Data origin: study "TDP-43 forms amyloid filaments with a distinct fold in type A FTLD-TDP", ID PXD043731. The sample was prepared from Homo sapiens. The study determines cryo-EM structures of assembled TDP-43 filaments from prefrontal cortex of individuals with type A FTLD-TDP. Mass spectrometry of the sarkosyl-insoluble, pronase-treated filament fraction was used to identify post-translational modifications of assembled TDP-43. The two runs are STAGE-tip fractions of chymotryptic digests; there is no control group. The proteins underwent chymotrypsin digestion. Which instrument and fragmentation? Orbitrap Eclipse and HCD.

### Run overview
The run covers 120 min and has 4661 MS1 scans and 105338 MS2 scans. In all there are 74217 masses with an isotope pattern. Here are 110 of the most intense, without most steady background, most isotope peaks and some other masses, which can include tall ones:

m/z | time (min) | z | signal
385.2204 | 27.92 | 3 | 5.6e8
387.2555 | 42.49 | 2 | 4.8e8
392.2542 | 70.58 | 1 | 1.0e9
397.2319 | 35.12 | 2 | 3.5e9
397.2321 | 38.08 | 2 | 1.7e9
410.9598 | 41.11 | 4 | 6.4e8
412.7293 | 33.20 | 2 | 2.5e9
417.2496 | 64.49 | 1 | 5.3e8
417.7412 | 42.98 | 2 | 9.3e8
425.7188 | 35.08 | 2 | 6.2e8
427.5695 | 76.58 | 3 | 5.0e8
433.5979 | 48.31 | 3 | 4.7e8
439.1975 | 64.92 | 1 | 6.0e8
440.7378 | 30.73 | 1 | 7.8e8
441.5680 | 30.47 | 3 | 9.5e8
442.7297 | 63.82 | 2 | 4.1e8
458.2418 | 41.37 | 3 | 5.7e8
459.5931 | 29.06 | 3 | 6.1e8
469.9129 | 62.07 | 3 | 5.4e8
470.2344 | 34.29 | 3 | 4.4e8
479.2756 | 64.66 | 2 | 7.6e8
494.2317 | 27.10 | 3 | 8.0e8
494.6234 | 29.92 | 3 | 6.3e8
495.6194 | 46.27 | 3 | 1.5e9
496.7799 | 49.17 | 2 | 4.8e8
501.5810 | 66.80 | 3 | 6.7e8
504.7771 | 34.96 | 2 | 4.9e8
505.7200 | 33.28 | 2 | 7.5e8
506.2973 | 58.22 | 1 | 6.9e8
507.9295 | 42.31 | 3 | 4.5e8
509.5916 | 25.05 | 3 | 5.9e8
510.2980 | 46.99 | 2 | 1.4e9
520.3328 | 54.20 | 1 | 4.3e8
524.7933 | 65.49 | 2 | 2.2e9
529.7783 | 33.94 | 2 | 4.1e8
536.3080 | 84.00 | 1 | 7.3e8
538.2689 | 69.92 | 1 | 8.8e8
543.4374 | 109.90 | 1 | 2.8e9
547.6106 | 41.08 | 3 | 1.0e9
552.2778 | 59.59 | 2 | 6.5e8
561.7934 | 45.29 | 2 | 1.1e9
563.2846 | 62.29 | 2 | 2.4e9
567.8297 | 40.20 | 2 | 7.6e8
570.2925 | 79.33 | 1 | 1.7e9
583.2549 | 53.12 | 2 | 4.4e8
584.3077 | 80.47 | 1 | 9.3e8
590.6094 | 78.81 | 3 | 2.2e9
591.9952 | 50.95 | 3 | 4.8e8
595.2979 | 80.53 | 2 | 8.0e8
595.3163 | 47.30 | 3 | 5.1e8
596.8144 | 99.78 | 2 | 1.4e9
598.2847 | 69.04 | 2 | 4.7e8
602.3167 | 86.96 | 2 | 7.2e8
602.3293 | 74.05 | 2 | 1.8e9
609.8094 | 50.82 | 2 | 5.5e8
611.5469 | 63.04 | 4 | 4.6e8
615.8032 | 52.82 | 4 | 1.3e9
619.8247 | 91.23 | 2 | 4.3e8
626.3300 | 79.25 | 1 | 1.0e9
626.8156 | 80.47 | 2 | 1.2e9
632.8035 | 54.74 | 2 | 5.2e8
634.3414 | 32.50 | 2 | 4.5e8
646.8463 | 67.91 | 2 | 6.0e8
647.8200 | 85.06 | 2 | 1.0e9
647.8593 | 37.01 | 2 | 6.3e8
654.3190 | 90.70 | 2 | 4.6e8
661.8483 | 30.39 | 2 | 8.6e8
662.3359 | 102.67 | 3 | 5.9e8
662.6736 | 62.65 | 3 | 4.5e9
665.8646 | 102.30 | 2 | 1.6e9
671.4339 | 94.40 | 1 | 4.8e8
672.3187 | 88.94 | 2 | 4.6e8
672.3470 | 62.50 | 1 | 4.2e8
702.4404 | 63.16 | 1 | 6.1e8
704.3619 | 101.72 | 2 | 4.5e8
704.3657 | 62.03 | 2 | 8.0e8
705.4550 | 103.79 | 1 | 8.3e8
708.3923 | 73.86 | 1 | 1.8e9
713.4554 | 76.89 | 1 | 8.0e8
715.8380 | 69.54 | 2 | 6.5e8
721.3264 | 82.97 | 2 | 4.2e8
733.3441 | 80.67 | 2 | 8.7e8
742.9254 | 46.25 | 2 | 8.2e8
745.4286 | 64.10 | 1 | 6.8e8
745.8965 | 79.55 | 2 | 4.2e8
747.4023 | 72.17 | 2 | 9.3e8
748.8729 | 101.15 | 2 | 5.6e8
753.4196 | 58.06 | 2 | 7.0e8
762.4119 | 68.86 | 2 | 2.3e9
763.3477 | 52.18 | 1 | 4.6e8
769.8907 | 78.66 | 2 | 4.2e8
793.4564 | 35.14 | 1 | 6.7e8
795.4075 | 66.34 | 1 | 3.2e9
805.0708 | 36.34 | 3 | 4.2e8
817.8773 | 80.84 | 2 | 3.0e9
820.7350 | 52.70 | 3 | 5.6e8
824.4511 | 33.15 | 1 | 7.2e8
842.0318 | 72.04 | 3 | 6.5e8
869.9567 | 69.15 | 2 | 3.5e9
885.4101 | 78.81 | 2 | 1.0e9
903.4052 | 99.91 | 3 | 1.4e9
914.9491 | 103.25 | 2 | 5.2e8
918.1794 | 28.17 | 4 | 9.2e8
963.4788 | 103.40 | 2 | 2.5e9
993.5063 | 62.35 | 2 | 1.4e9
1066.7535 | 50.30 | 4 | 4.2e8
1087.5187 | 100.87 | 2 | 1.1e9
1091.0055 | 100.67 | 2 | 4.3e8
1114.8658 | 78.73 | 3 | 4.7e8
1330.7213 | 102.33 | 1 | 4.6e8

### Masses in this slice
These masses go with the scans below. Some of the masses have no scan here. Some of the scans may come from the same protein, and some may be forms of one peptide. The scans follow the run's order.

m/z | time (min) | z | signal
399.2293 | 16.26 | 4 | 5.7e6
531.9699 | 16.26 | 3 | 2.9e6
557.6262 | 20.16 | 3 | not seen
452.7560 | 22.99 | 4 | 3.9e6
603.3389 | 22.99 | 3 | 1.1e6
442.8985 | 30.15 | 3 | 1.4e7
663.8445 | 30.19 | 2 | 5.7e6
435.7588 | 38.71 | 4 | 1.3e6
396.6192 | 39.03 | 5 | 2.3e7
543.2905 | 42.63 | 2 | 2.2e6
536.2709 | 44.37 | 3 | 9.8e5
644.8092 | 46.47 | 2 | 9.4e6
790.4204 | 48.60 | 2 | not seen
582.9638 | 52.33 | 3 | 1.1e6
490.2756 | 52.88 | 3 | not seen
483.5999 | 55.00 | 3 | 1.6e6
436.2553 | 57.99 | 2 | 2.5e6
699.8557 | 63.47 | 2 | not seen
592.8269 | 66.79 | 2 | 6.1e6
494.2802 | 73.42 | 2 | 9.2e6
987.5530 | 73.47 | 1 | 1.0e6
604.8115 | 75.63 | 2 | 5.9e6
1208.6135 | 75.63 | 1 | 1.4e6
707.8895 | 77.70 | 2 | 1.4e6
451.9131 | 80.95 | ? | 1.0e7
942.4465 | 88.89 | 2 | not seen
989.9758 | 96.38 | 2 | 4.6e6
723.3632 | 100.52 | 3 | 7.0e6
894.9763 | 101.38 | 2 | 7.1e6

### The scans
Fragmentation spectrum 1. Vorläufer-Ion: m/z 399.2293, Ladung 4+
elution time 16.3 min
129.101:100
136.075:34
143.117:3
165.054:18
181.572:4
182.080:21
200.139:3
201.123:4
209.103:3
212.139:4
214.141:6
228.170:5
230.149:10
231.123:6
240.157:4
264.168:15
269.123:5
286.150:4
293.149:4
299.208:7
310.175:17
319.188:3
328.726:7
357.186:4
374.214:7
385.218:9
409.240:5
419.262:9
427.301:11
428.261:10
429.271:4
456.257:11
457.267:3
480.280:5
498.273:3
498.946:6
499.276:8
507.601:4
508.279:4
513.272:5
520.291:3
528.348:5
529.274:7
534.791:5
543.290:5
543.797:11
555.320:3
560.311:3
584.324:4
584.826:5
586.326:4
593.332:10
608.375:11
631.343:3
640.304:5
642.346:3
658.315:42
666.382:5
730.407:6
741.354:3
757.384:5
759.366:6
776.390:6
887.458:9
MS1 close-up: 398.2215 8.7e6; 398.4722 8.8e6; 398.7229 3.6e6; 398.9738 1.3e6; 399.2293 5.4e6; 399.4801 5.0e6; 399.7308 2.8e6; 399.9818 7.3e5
Hits:
* VERAVSDTKKAVKY (99%)
From: Syntaxin-1A (STX1A, Q16623) (or a close relative)
Peak identities: Imm-Y 136.075, y1 182.080, a2 201.123, y2-NH3 293.149, int. KAV 299.208, y2 310.175, int. ERA 357.186, b3 385.218, y3 409.240, y7^2 419.262, int. KKAV 427.301, a4 428.261, b4 456.257, y4 480.280, y13^3 498.946, y13^3 isotope 499.276, y9^2 520.291, b5 555.320, b11-H2O^2 584.324, b11-H2O^2 isotope 584.826, b11^2 593.332, y5 608.375, b7 757.384

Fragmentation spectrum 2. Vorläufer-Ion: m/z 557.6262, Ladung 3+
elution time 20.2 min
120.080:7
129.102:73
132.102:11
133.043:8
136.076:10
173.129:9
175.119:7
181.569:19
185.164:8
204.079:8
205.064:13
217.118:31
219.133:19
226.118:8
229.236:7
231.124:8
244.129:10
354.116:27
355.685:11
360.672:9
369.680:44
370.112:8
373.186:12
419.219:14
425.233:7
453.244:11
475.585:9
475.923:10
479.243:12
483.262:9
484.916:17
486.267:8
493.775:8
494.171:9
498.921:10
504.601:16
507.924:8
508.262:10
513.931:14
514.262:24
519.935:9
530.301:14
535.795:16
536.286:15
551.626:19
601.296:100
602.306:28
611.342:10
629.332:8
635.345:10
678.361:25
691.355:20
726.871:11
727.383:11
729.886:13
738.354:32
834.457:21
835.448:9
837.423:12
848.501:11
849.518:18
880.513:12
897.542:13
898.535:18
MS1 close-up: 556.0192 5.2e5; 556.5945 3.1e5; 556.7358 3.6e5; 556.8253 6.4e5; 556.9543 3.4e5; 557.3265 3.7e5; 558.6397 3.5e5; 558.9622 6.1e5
Hits:
* RSEIDHVKKQC(+57.02)ASL (99%)
From: Keratin, type II cytoskeletal 6C (KRT6C, P48668) (or a close relative)
Peak identities: y1 132.102, Imm-C(cam) 133.043, y2 219.133, b6-H2O^2 360.672, b6^2 369.680, b3 373.186, b7^2 419.219, b8^2 483.262, b4 486.267, y9^2 535.795, precursor-H2O^3 551.626, b5 601.296, b10^2 611.342, b11^2 691.355, b12^2 726.871, b6 738.354, y7 834.457, b7 837.423

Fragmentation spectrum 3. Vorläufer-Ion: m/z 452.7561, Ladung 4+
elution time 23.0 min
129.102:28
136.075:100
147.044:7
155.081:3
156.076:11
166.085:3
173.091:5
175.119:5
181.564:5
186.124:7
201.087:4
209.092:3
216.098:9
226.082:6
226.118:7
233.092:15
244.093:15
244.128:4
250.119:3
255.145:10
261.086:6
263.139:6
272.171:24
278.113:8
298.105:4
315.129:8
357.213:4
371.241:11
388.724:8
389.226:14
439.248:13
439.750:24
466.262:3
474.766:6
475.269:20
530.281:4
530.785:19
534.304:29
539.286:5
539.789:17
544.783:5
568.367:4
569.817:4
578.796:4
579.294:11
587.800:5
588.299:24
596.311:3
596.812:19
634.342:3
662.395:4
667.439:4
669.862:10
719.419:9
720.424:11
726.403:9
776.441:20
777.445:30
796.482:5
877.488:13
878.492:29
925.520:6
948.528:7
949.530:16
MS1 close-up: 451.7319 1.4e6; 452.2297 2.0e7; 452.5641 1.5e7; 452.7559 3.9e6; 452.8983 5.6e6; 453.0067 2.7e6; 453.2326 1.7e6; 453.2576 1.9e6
Hits:
* IDKIAENVEEVKRKH (90%)
From: Syntaxin-1A (STX1A, Q16623)
Peak identities: y1 156.076, b3 357.213, y4 568.367, y9^2 569.817, y10^2 634.342, y5 667.439, y11^2 669.862, y12^2 726.403, y6 796.482, y7 925.520

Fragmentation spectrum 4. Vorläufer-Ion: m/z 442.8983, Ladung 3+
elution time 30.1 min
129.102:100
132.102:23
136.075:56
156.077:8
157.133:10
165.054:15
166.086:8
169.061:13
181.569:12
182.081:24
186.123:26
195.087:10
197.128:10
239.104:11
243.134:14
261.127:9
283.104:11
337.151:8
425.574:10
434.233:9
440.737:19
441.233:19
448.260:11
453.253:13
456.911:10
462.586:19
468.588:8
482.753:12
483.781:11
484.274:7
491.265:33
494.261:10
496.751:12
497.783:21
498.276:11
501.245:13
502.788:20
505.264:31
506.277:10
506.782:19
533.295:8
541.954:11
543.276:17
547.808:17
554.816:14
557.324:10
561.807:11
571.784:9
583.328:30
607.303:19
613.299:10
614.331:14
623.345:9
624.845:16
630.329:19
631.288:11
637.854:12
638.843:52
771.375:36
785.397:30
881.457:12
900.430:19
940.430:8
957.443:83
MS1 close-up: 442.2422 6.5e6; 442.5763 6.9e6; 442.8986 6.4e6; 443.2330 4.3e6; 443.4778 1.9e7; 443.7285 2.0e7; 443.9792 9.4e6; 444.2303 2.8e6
Hits:
* LAGKGDGNIRYY (99%)
From: Coronin-2B (CORO2B, Q9UQ03)
Peak identities: Imm-Y 136.075, a2 157.133, y1 182.081, y3 501.245, y9^2 543.276, y10^2 571.784, y11^2 607.303, y4 614.331, y6 785.397, y7 900.430, y8 957.443

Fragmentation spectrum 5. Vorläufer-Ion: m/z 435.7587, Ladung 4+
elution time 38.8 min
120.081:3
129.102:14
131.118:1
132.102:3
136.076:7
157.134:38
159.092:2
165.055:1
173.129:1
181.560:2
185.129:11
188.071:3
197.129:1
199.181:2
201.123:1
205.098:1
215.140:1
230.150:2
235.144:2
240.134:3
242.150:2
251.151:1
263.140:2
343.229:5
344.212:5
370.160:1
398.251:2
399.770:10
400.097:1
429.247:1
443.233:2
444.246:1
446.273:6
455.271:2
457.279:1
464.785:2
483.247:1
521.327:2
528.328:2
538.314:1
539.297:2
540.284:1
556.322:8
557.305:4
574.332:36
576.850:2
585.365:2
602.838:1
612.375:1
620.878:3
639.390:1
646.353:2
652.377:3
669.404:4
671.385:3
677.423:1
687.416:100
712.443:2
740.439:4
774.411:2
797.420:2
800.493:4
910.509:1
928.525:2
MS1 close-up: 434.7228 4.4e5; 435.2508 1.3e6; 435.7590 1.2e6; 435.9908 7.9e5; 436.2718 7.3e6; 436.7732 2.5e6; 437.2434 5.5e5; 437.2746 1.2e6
Hits:
* KEELAQKDIRIRQL (90%)
From: Coronin-2B (CORO2B, Q9UQ03)
Peak identities: y1 132.102, a2 230.150, b2-H2O 240.134, y2-H2O 242.150, y5^2 343.229, b3-NH3 370.160, y3-H2O 398.251, y6^2 399.770, y7^2 457.279, b4-NH3 483.247, y8^2 521.327, y9-NH3^2 576.850, y9^2 585.365, y10-NH3^2 612.375, y10^2 620.878, y11^2 677.423

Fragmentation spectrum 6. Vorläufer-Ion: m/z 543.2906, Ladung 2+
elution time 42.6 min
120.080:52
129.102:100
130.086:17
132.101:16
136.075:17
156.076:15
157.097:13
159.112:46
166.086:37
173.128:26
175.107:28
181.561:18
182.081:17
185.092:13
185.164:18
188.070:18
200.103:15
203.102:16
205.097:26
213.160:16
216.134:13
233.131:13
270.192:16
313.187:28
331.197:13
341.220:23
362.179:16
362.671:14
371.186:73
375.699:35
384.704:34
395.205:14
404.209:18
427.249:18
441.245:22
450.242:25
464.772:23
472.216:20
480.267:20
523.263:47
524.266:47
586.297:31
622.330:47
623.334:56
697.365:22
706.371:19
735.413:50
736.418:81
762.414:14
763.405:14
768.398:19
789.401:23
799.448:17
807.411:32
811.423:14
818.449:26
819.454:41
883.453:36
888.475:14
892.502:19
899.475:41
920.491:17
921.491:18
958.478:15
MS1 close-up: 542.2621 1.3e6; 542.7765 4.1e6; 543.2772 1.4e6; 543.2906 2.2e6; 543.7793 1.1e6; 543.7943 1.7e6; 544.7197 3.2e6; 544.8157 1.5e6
Hits:
* SVHRPETLF (95%)
From: Intraflagellar transport protein 122 homolog (IFT122, Q9HBG6)
Peak identities: Imm-F 120.080, a2 159.112, y1 166.086, b7-H2O^2 395.205, b7^2 404.209, y7^2 450.242, b4 480.267, b6 706.371, y6 762.414, b7-H2O 789.401, b7 807.411, a8 892.502, y7 899.475, b8 920.491, b8 isotope 921.491

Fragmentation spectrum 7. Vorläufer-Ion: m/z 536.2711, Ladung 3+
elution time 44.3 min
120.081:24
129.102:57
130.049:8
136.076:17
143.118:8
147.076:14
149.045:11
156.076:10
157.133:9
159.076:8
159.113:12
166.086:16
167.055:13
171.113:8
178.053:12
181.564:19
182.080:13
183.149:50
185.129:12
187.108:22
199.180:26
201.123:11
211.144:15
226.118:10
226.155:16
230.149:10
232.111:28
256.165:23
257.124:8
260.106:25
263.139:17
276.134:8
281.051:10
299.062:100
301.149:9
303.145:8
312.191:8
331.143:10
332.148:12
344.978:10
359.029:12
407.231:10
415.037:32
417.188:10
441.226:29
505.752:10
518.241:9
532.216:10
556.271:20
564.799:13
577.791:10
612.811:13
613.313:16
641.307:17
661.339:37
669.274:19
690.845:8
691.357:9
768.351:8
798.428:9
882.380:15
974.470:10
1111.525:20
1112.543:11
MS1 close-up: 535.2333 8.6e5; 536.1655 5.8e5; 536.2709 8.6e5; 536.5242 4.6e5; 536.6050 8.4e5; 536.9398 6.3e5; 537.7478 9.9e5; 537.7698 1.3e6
Hits:
* DGIPITKNVHDNHF (99%)
From: Coronin-2B (CORO2B, Q9UQ03)
Peak identities: Imm-F 120.081, y1 166.086, y2 303.145, y3 417.188, y11^3 441.226, y8^2 505.752, y4 532.216, y9^2 556.271, y10^2 612.811, y10^2 isotope 613.313, y11^2 661.339, y5 669.274, y6 768.351, y7 882.380, y9 1111.525

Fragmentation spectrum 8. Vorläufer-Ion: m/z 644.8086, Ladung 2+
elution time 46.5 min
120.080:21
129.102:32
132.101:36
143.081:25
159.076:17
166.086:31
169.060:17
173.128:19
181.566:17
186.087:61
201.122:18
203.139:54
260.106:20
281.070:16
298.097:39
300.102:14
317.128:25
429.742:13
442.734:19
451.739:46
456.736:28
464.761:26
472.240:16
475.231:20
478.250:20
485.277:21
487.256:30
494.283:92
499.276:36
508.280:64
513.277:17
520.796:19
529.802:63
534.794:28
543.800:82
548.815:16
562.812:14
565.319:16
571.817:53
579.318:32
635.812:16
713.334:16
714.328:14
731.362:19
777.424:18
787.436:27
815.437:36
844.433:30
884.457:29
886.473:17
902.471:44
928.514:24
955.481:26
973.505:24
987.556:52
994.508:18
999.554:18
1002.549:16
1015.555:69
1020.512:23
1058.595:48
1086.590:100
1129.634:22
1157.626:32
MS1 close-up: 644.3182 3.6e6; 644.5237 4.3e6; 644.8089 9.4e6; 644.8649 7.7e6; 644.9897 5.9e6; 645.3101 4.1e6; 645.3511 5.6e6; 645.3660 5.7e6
Hits:
* ANMQLQQHTAF (90%)
From: Muscleblind-like protein 1 (MBNL1, Q9NR56)
Peak identities: Imm-F 120.080, y1 166.086, b2-NH3 169.060, b2 186.087, b3-NH3 300.102, b3 317.128, y4 475.231, precursor-H2O^2 635.812, y6-H2O 713.334, y6-NH3 714.328, y7 844.433

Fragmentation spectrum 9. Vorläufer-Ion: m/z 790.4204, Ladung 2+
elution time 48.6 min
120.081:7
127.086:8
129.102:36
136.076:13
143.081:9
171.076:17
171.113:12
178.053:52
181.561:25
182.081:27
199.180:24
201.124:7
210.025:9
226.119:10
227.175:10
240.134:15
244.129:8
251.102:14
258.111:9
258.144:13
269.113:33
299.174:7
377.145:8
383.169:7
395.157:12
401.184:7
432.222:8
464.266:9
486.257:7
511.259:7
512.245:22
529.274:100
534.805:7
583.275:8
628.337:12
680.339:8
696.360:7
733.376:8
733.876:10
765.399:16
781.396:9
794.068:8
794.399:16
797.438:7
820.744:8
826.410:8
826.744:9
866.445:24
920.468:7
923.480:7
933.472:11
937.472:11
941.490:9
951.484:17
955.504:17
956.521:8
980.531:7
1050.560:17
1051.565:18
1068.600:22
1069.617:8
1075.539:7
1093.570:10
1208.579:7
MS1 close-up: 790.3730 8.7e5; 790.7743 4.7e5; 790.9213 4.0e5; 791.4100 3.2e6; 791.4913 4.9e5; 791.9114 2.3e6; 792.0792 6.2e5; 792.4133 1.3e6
Hits:
* LIQEKGQSALVGSSY (99%)
From: Glucose-6-phosphate exchanger SLC37A4 (SLC37A4, O43826)
Peak identities: Imm-Y 136.076, y1 182.081, a2 199.180, int. VGS-H2O 226.119, b2 227.175, int. VGS 244.129, y2-H2O 251.102, y2 269.113, y4-H2O 395.157, b10^2 534.805, y7 696.360, y14^2 733.876, b7 797.438, b9 955.504, b10-NH3 1051.565, b10 1068.600, y12-NH3 1208.579

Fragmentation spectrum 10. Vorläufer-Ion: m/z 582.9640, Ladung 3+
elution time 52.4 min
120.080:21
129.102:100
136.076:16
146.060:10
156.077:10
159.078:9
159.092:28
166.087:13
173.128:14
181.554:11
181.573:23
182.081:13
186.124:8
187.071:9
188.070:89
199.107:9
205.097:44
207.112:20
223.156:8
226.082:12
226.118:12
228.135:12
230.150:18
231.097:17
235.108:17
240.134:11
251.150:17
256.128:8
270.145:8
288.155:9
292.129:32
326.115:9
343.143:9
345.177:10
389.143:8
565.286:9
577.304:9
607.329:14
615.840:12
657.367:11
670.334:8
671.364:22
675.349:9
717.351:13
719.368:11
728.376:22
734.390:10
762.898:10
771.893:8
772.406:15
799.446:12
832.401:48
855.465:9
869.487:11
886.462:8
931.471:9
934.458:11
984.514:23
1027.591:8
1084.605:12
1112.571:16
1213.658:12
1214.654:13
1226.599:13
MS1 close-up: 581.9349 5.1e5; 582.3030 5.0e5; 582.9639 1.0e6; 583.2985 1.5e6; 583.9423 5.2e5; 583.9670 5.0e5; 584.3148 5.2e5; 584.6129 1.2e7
Hits:
* TKDGVRLGTVGEQNSW (99%)
From: Intraflagellar transport protein 122 homolog (IFT122, Q9HBG6)
Peak identities: Imm-W 159.092, y1 205.097, b2 230.150, y2 292.129, b3 345.177, y3-NH3 389.143, b12^2 607.329, b6 657.367, b13^2 671.364, b14-H2O^2 719.368, b14^2 728.376, b15-H2O^2 762.898, b15^2 771.893, b10 1027.591, b11 1084.605, b12 1213.658, b12 isotope 1214.654

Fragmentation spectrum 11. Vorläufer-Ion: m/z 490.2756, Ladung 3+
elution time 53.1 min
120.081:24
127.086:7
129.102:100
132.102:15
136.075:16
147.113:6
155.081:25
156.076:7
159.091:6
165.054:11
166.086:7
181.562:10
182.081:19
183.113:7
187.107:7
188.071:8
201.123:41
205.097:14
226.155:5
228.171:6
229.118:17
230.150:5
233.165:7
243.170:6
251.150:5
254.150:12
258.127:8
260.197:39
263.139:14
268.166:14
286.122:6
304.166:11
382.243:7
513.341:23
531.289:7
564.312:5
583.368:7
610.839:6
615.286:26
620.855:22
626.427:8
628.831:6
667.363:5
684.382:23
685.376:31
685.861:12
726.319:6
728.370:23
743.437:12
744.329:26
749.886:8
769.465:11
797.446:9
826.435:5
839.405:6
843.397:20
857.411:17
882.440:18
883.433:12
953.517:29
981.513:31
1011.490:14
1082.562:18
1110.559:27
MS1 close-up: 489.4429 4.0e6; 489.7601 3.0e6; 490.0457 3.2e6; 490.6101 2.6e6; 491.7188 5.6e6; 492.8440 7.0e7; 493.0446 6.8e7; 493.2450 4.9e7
Hits:
* VEGGRTQDLPGVKL (99%)
From: Small ribosomal subunit protein uS12m (MRPS12, O15235)
Peak identities: y1 132.102, a2 201.123, b2 229.118, y2-NH3 243.170, int. PGV 254.150, y2 260.197, int. LPG 268.166, int. PGVK 382.243, y5 513.341, y12^2 620.855, y6 626.427, y13^2 685.376, b7 728.370, b8 843.397, a11 1082.562, b11 1110.559

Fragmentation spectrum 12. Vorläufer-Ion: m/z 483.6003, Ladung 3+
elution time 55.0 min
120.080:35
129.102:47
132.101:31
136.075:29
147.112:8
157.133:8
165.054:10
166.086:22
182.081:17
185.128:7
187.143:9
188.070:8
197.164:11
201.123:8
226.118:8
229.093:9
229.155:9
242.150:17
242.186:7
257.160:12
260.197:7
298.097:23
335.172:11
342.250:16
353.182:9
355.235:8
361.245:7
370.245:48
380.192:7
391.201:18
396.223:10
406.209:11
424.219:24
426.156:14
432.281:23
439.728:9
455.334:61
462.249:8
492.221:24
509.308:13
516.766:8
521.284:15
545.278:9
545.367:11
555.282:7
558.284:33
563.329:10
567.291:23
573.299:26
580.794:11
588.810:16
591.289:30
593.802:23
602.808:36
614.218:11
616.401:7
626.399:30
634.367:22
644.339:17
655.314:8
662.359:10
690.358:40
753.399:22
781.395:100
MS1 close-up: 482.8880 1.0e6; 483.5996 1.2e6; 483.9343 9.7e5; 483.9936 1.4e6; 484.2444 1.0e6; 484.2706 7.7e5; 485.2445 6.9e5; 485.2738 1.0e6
Hits:
* RSITDAHPPGTAIL (99%)
From: Vacuolar protein sorting-associated protein 8 homolog (VPS8, Q8N3P4)
Peak identities: y1 132.101, int. PPGT 353.182, b7^2 391.201, int. PPGTA 424.219, b8^2 439.728, b10^2 516.766, b11-H2O^2 558.284, b11^2 567.291, b5 573.299, b12-H2O^2 593.802, b12^2 602.808, b6 644.339, a7 753.399, b7 781.395

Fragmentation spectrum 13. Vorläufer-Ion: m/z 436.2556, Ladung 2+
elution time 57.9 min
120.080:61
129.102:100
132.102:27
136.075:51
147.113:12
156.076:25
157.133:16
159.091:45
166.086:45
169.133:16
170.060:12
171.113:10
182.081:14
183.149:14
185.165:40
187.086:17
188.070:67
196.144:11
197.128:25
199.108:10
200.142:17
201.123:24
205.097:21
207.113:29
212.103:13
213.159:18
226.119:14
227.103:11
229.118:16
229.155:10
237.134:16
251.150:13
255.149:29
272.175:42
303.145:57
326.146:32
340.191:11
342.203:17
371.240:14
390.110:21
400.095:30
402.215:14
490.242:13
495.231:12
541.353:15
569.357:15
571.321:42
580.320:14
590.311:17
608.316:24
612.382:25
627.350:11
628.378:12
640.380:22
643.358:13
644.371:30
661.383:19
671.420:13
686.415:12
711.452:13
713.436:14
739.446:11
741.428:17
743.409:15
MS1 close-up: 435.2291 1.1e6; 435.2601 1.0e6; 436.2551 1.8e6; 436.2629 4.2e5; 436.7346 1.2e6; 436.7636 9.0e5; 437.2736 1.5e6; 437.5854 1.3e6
Hits:
* KDLIVHF (99%)
From: Vacuolar protein sorting-associated protein 8 homolog (VPS8, Q8N3P4)
Peak identities: Imm-F 120.080, y1 166.086, b2-H2O 226.119, b2-NH3 227.103, y2 303.145, b3-NH3 340.191, y3 402.215, b5 569.357, y5 628.378, y6 743.409

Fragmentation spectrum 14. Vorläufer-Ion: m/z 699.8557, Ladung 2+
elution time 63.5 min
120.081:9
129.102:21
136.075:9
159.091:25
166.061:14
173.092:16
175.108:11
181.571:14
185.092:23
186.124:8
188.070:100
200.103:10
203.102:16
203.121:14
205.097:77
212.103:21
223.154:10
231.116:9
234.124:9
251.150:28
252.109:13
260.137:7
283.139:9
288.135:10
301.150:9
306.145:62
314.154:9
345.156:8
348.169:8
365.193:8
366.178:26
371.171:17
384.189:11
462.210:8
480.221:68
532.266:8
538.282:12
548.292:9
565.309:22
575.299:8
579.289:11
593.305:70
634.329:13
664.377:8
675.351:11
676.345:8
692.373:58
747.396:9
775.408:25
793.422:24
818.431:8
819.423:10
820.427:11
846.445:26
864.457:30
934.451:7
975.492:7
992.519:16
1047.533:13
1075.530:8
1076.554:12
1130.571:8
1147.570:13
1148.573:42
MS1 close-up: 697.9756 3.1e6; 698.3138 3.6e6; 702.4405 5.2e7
Hits:
* LDHNIVTAQTTW (98%)
From: Claudin-5 (CLDN5, O00501)
Peak identities: Imm-W 159.091, int. TA 173.092, int. TT-CO 175.108, int. TT-H2O 185.092, int. AQ 200.103, int. TT 203.102, y1 205.097, int. HN 252.109, int. TAQ-H2O 283.139, y2-H2O 288.135, int. TAQ 301.150, y2 306.145, b3-H2O 348.169, int. HNI 365.193, b3 366.178, b4-H2O 462.210, b4 480.221, b10-H2O^2 538.282, a5 565.309, b5-H2O 575.299, b5 593.305, a6 664.377, b6-NH3 675.351, b6 692.373, b7-H2O 775.408, b7 793.422, b8-H2O 846.445, b8 864.457, b9-NH3 975.492, b9 992.519

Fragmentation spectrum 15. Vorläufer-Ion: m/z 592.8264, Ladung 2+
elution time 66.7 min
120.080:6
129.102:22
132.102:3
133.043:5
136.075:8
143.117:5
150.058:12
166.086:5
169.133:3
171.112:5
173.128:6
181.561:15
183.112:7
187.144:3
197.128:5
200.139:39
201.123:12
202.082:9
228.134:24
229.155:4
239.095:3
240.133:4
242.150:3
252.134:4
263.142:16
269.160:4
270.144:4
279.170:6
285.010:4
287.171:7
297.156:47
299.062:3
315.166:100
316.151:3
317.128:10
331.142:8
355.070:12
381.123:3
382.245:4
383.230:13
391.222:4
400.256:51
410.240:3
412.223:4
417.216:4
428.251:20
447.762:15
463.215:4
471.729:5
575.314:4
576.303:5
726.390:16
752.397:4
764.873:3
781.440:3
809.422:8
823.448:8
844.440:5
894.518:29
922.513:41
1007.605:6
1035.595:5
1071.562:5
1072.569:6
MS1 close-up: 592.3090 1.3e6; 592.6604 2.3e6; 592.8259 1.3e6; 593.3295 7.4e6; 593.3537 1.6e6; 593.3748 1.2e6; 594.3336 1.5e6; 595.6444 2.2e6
Hits:
* LGGINRDPVLM (99%)
From: Coronin-2B (CORO2B, Q9UQ03)
Peak identities: a2 143.117, y1 150.058, b2 171.112, a3 200.139, b3 228.134, y2 263.142, b8^2 412.223, b7 726.390, b8 823.448, y7 844.440, a9 894.518, b9 922.513, a10 1007.605, b10 1035.595, y10 1071.562, y10 isotope 1072.569

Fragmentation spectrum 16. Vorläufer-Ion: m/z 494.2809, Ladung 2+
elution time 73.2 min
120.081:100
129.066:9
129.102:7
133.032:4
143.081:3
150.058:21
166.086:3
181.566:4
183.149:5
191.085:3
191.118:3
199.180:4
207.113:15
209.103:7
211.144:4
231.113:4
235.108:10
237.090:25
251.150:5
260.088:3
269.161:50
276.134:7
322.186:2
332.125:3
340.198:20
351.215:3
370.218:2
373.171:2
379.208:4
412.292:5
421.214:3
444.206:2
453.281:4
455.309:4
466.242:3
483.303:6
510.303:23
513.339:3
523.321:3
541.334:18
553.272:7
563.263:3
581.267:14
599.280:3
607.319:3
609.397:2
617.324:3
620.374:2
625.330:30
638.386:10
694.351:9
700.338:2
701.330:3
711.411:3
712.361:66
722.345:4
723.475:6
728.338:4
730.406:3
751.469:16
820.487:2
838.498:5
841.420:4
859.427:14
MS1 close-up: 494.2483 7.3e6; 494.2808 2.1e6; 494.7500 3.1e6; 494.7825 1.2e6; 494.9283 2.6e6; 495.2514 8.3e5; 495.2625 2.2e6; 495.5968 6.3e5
Hits:
* KGLIEPISM (99%)
From: Coronin-2B (CORO2B, Q9UQ03)
Peak identities: y1 150.058, y2 237.090, b4 412.292, a5 513.339, b5-H2O 523.321, b5 541.334, b6-H2O 620.374, b6 638.386, a7 723.475, b7 751.469, b8-H2O 820.487, b8 838.498

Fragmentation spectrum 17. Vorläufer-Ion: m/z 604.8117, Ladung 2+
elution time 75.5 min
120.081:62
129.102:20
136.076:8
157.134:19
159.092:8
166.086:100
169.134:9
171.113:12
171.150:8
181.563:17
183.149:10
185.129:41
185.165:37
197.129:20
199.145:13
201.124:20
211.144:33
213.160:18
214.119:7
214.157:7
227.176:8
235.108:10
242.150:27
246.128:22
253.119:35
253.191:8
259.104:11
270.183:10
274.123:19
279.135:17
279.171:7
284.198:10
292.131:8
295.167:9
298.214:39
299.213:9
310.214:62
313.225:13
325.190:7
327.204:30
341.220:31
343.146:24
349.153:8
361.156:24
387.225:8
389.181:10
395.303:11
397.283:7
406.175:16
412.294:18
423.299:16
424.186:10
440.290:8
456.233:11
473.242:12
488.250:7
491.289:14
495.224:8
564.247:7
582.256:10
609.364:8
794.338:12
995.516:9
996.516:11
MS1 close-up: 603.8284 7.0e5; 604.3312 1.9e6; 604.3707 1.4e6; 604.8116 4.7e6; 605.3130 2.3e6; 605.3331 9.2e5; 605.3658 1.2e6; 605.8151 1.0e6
Hits:
* LAIVTESAGGGSF (99%)
From: Coronin-2B (CORO2B, Q9UQ03)
Peak identities: Imm-F 120.081, a2 157.134, y1 166.086, b2 185.129, y2-H2O 235.108, y2 253.119, int. GGGS 259.104, int. AIV 284.198, y3-H2O 292.131, b3 298.214, y4-H2O 349.153, b4 397.283, y5-H2O 406.175, y5 424.186, y6 495.224, y7-H2O 564.247, y7 582.256, b6-H2O 609.364, y9-H2O 794.338

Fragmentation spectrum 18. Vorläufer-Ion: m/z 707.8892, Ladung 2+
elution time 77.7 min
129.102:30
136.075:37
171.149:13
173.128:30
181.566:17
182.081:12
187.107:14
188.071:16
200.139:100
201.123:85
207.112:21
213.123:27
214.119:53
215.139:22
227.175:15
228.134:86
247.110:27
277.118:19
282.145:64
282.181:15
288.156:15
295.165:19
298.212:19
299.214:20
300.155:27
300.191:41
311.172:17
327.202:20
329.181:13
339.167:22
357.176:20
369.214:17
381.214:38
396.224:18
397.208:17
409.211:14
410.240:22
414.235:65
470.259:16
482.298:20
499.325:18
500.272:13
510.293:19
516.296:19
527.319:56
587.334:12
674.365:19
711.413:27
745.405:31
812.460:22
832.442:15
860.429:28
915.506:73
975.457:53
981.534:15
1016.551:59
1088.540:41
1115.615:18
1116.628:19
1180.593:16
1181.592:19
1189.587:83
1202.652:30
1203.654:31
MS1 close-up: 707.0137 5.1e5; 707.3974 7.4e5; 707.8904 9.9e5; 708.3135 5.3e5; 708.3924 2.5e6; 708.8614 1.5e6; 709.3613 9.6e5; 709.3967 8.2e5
Hits:
* (+42.01)-AVSVTPIRDTKW (90%)
From: Muscleblind-like protein 1 (MBNL1, Q9NR56)
Peak identities: b2 213.123, b3-H2O 282.145, b3 300.155, b4-H2O 381.214, b5 500.272, y7 915.506, b9 981.534, y8 1016.551, y9 1115.615, y9 isotope 1116.628, y10 1202.652, y10 isotope 1203.654

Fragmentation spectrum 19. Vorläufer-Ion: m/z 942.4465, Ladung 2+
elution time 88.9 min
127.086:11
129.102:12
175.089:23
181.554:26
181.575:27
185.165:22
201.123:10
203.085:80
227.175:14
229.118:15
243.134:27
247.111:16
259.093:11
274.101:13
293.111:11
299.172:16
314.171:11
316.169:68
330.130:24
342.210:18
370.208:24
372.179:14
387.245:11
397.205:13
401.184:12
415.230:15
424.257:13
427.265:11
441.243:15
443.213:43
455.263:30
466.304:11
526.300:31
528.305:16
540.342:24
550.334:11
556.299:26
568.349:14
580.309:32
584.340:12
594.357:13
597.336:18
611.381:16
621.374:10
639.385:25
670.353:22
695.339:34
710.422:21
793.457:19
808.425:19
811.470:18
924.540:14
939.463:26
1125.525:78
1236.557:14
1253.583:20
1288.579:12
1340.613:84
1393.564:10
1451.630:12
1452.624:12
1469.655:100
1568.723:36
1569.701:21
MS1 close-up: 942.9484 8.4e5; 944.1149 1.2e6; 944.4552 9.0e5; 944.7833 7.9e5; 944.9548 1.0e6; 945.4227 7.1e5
Hits:
* AMLVESQGEMIDRIEY (99%)
From: Syntaxin-1A (STX1A, Q16623) (or a close relative)
Peak identities: a2 175.089, int. VE-CO 201.123, b2 203.085, int. VE 229.118, int. IE 243.134, y2-H2O 293.111, b3 316.169, y4 580.309, y5 695.339, y6 808.425, y7 939.463, y9 1125.525, y10-NH3 1236.557, y10 1253.583, y11 1340.613, y12-H2O 1451.630, y12-NH3 1452.624, y12 1469.655, y13 1568.723

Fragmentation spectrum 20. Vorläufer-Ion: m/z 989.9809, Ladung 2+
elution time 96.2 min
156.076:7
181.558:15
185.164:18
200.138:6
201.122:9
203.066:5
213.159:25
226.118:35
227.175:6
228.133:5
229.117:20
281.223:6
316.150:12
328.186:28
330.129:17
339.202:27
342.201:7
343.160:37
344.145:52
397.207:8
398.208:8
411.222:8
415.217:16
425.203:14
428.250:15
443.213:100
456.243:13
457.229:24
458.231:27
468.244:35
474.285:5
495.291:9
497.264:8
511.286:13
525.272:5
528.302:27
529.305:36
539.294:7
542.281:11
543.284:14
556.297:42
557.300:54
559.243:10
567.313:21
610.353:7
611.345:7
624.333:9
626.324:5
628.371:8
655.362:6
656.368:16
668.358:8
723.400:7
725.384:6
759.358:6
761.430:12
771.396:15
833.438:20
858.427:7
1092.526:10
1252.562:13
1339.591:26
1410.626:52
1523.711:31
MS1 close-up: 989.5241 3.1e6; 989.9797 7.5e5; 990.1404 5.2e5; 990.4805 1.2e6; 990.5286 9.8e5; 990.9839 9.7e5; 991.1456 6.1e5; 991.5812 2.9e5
Hits:
* IDNIIASC(+57.02)SEDTSVRIW (99%)
From: Coronin-2B (CORO2B, Q9UQ03)
Peak identities: a2 201.122, b2 229.117, b3 343.160, a4 428.250, b4 456.243, y3 474.285, y6 761.430, y9 1092.526, y10 1252.562, y11 1339.591, y12 1410.626, y13 1523.711

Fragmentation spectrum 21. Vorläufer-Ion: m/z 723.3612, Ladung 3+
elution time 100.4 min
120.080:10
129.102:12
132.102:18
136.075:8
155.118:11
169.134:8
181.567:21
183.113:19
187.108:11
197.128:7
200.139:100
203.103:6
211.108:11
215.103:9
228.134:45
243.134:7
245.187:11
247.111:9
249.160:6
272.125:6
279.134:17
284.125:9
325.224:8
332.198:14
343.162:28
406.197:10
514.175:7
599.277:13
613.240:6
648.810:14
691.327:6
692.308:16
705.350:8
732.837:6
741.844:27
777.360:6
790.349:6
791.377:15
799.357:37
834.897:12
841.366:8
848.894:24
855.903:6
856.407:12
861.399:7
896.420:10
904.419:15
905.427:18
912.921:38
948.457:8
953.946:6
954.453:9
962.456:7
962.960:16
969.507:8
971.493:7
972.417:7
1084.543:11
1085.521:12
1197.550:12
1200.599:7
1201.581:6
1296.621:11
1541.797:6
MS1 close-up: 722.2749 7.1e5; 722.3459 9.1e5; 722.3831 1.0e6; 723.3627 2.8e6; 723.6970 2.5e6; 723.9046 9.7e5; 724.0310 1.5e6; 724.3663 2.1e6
Hits:
* NLDVGEPVKMIDC(+57.02)HTDVIL (90%)
From: Coronin-2B (CORO2B, Q9UQ03)
Peak identities: y1 132.102, a2 200.139, b2-NH3 211.108, b2 228.134, y2 245.187, int. DVG 272.125, int. GEP 284.125, int. PVK 325.224, b3 343.162, int. DC(+57.02)HT 514.175, b16-NH3^2 904.419, b16^2 912.921, b17-NH3^2 953.946, b17-NH3^2 isotope 954.453, b17^2 962.456, b17^2 isotope 962.960, precursor^2 1084.543, y9 1085.521

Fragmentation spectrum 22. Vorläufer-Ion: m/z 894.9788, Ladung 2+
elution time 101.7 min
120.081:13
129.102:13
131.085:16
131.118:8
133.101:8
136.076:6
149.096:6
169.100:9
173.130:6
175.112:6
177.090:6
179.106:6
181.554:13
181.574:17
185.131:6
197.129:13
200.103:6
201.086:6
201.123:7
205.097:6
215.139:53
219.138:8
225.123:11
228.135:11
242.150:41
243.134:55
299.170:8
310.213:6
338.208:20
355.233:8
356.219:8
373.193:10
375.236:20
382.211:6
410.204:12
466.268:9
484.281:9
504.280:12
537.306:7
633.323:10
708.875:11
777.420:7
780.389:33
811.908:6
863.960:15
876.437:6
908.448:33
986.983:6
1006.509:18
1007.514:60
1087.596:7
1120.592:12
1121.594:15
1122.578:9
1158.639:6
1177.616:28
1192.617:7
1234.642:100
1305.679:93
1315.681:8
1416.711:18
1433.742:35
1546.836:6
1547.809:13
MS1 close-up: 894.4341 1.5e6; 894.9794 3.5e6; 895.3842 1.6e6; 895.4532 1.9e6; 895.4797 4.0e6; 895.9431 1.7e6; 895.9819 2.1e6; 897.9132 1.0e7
Hits:
* ELLQAGGIVQFEESRL (99%)
From: Vacuolar protein sorting-associated protein 8 homolog (VPS8, Q8N3P4)
Peak identities: Imm-F 120.081, int. QA 200.103, a2 215.139, b2-H2O 225.123, int. VQ 228.135, int. LQ 242.150, b2 243.134, int. AGGI 299.170, b3-H2O 338.208, int. LLQ 355.233, b3 356.219, y3 375.236, b4-H2O 466.268, b4 484.281, y4 504.280, b5-H2O 537.306, y5 633.323, y6 780.389, y7 908.448, y8 1007.514, y9 1120.592, y9 isotope 1121.594, y10 1177.616, y11 1234.642, y12 1305.679, y13-NH3 1416.711, y13 1433.742, y14 1546.836

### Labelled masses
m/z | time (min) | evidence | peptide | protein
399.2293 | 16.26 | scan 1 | VERAVSDTKKAVKY | STX1A (or a close relative)
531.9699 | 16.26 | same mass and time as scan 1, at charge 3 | VERAVSDTKKAVKY | STX1A (or a close relative)
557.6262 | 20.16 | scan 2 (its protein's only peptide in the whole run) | RSEIDHVKKQC(+57.02)ASL | KRT6C (or a close relative) (rests on one peptide)
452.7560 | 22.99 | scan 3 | IDKIAENVEEVKRKH | STX1A
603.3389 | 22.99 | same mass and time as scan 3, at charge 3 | IDKIAENVEEVKRKH | STX1A
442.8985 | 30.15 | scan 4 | LAGKGDGNIRYY | CORO2B
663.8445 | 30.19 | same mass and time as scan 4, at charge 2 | LAGKGDGNIRYY | CORO2B
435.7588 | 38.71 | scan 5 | KEELAQKDIRIRQL | CORO2B
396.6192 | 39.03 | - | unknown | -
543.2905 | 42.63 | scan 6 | SVHRPETLF | IFT122
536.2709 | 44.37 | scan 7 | DGIPITKNVHDNHF | CORO2B
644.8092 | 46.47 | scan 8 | ANMQLQQHTAF | MBNL1
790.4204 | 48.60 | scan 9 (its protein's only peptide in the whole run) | LIQEKGQSALVGSSY | SLC37A4 (rests on one peptide)
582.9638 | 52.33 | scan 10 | TKDGVRLGTVGEQNSW | IFT122
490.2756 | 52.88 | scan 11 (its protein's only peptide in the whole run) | VEGGRTQDLPGVKL | MRPS12 (rests on one peptide)
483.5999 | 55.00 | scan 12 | RSITDAHPPGTAIL | VPS8
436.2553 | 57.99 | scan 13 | KDLIVHF | VPS8
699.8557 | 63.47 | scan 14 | LDHNIVTAQTTW | CLDN5
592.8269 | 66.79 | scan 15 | LGGINRDPVLM | CORO2B
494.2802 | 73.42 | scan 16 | KGLIEPISM | CORO2B
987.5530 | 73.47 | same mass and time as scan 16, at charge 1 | KGLIEPISM | CORO2B
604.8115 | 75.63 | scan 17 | LAIVTESAGGGSF | CORO2B
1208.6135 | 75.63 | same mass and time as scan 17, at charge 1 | LAIVTESAGGGSF | CORO2B
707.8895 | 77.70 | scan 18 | (+42.01)-AVSVTPIRDTKW | MBNL1
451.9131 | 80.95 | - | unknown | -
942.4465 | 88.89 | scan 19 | AMLVESQGEMIDRIEY | STX1A (or a close relative)
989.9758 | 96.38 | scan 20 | IDNIIASC(+57.02)SEDTSVRIW | CORO2B
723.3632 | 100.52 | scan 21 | NLDVGEPVKMIDC(+57.02)HTDVIL | CORO2B
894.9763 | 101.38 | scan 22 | ELLQAGGIVQFEESRL | VPS8

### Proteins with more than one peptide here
- Scans 1, 3 and 19: 3 peptides of Syntaxin-1A (STX1A, Q16623). These scans cover residues 44-58, 220-235 and 244-257 of its 288 residues. 2 of the peptides could also come from a close relative.
- Scans 4, 5, 7, 15, 16, 17, 20 and 21: 8 peptides of Coronin-2B (CORO2B, Q9UQ03). These scans cover residues 32-45, 53-65, 99-115, 166-184, 287-298, 347-355, 385-395 and 453-466 of its 480 residues.
- Scans 6 and 10: 2 peptides of Intraflagellar transport protein 122 homolog (IFT122, Q9HBG6). These scans cover residues 308-323 and 967-975 of its 1241 residues.
- Scans 8 and 18: 2 peptides of Muscleblind-like protein 1 (MBNL1, Q9NR56). These scans cover residues 2-13 and 325-335 of its 388 residues.
- Scans 12, 13 and 22: 3 peptides of Vacuolar protein sorting-associated protein 8 homolog (VPS8, Q8N3P4). These scans cover residues 235-248, 637-643 and 881-896 of its 1428 residues.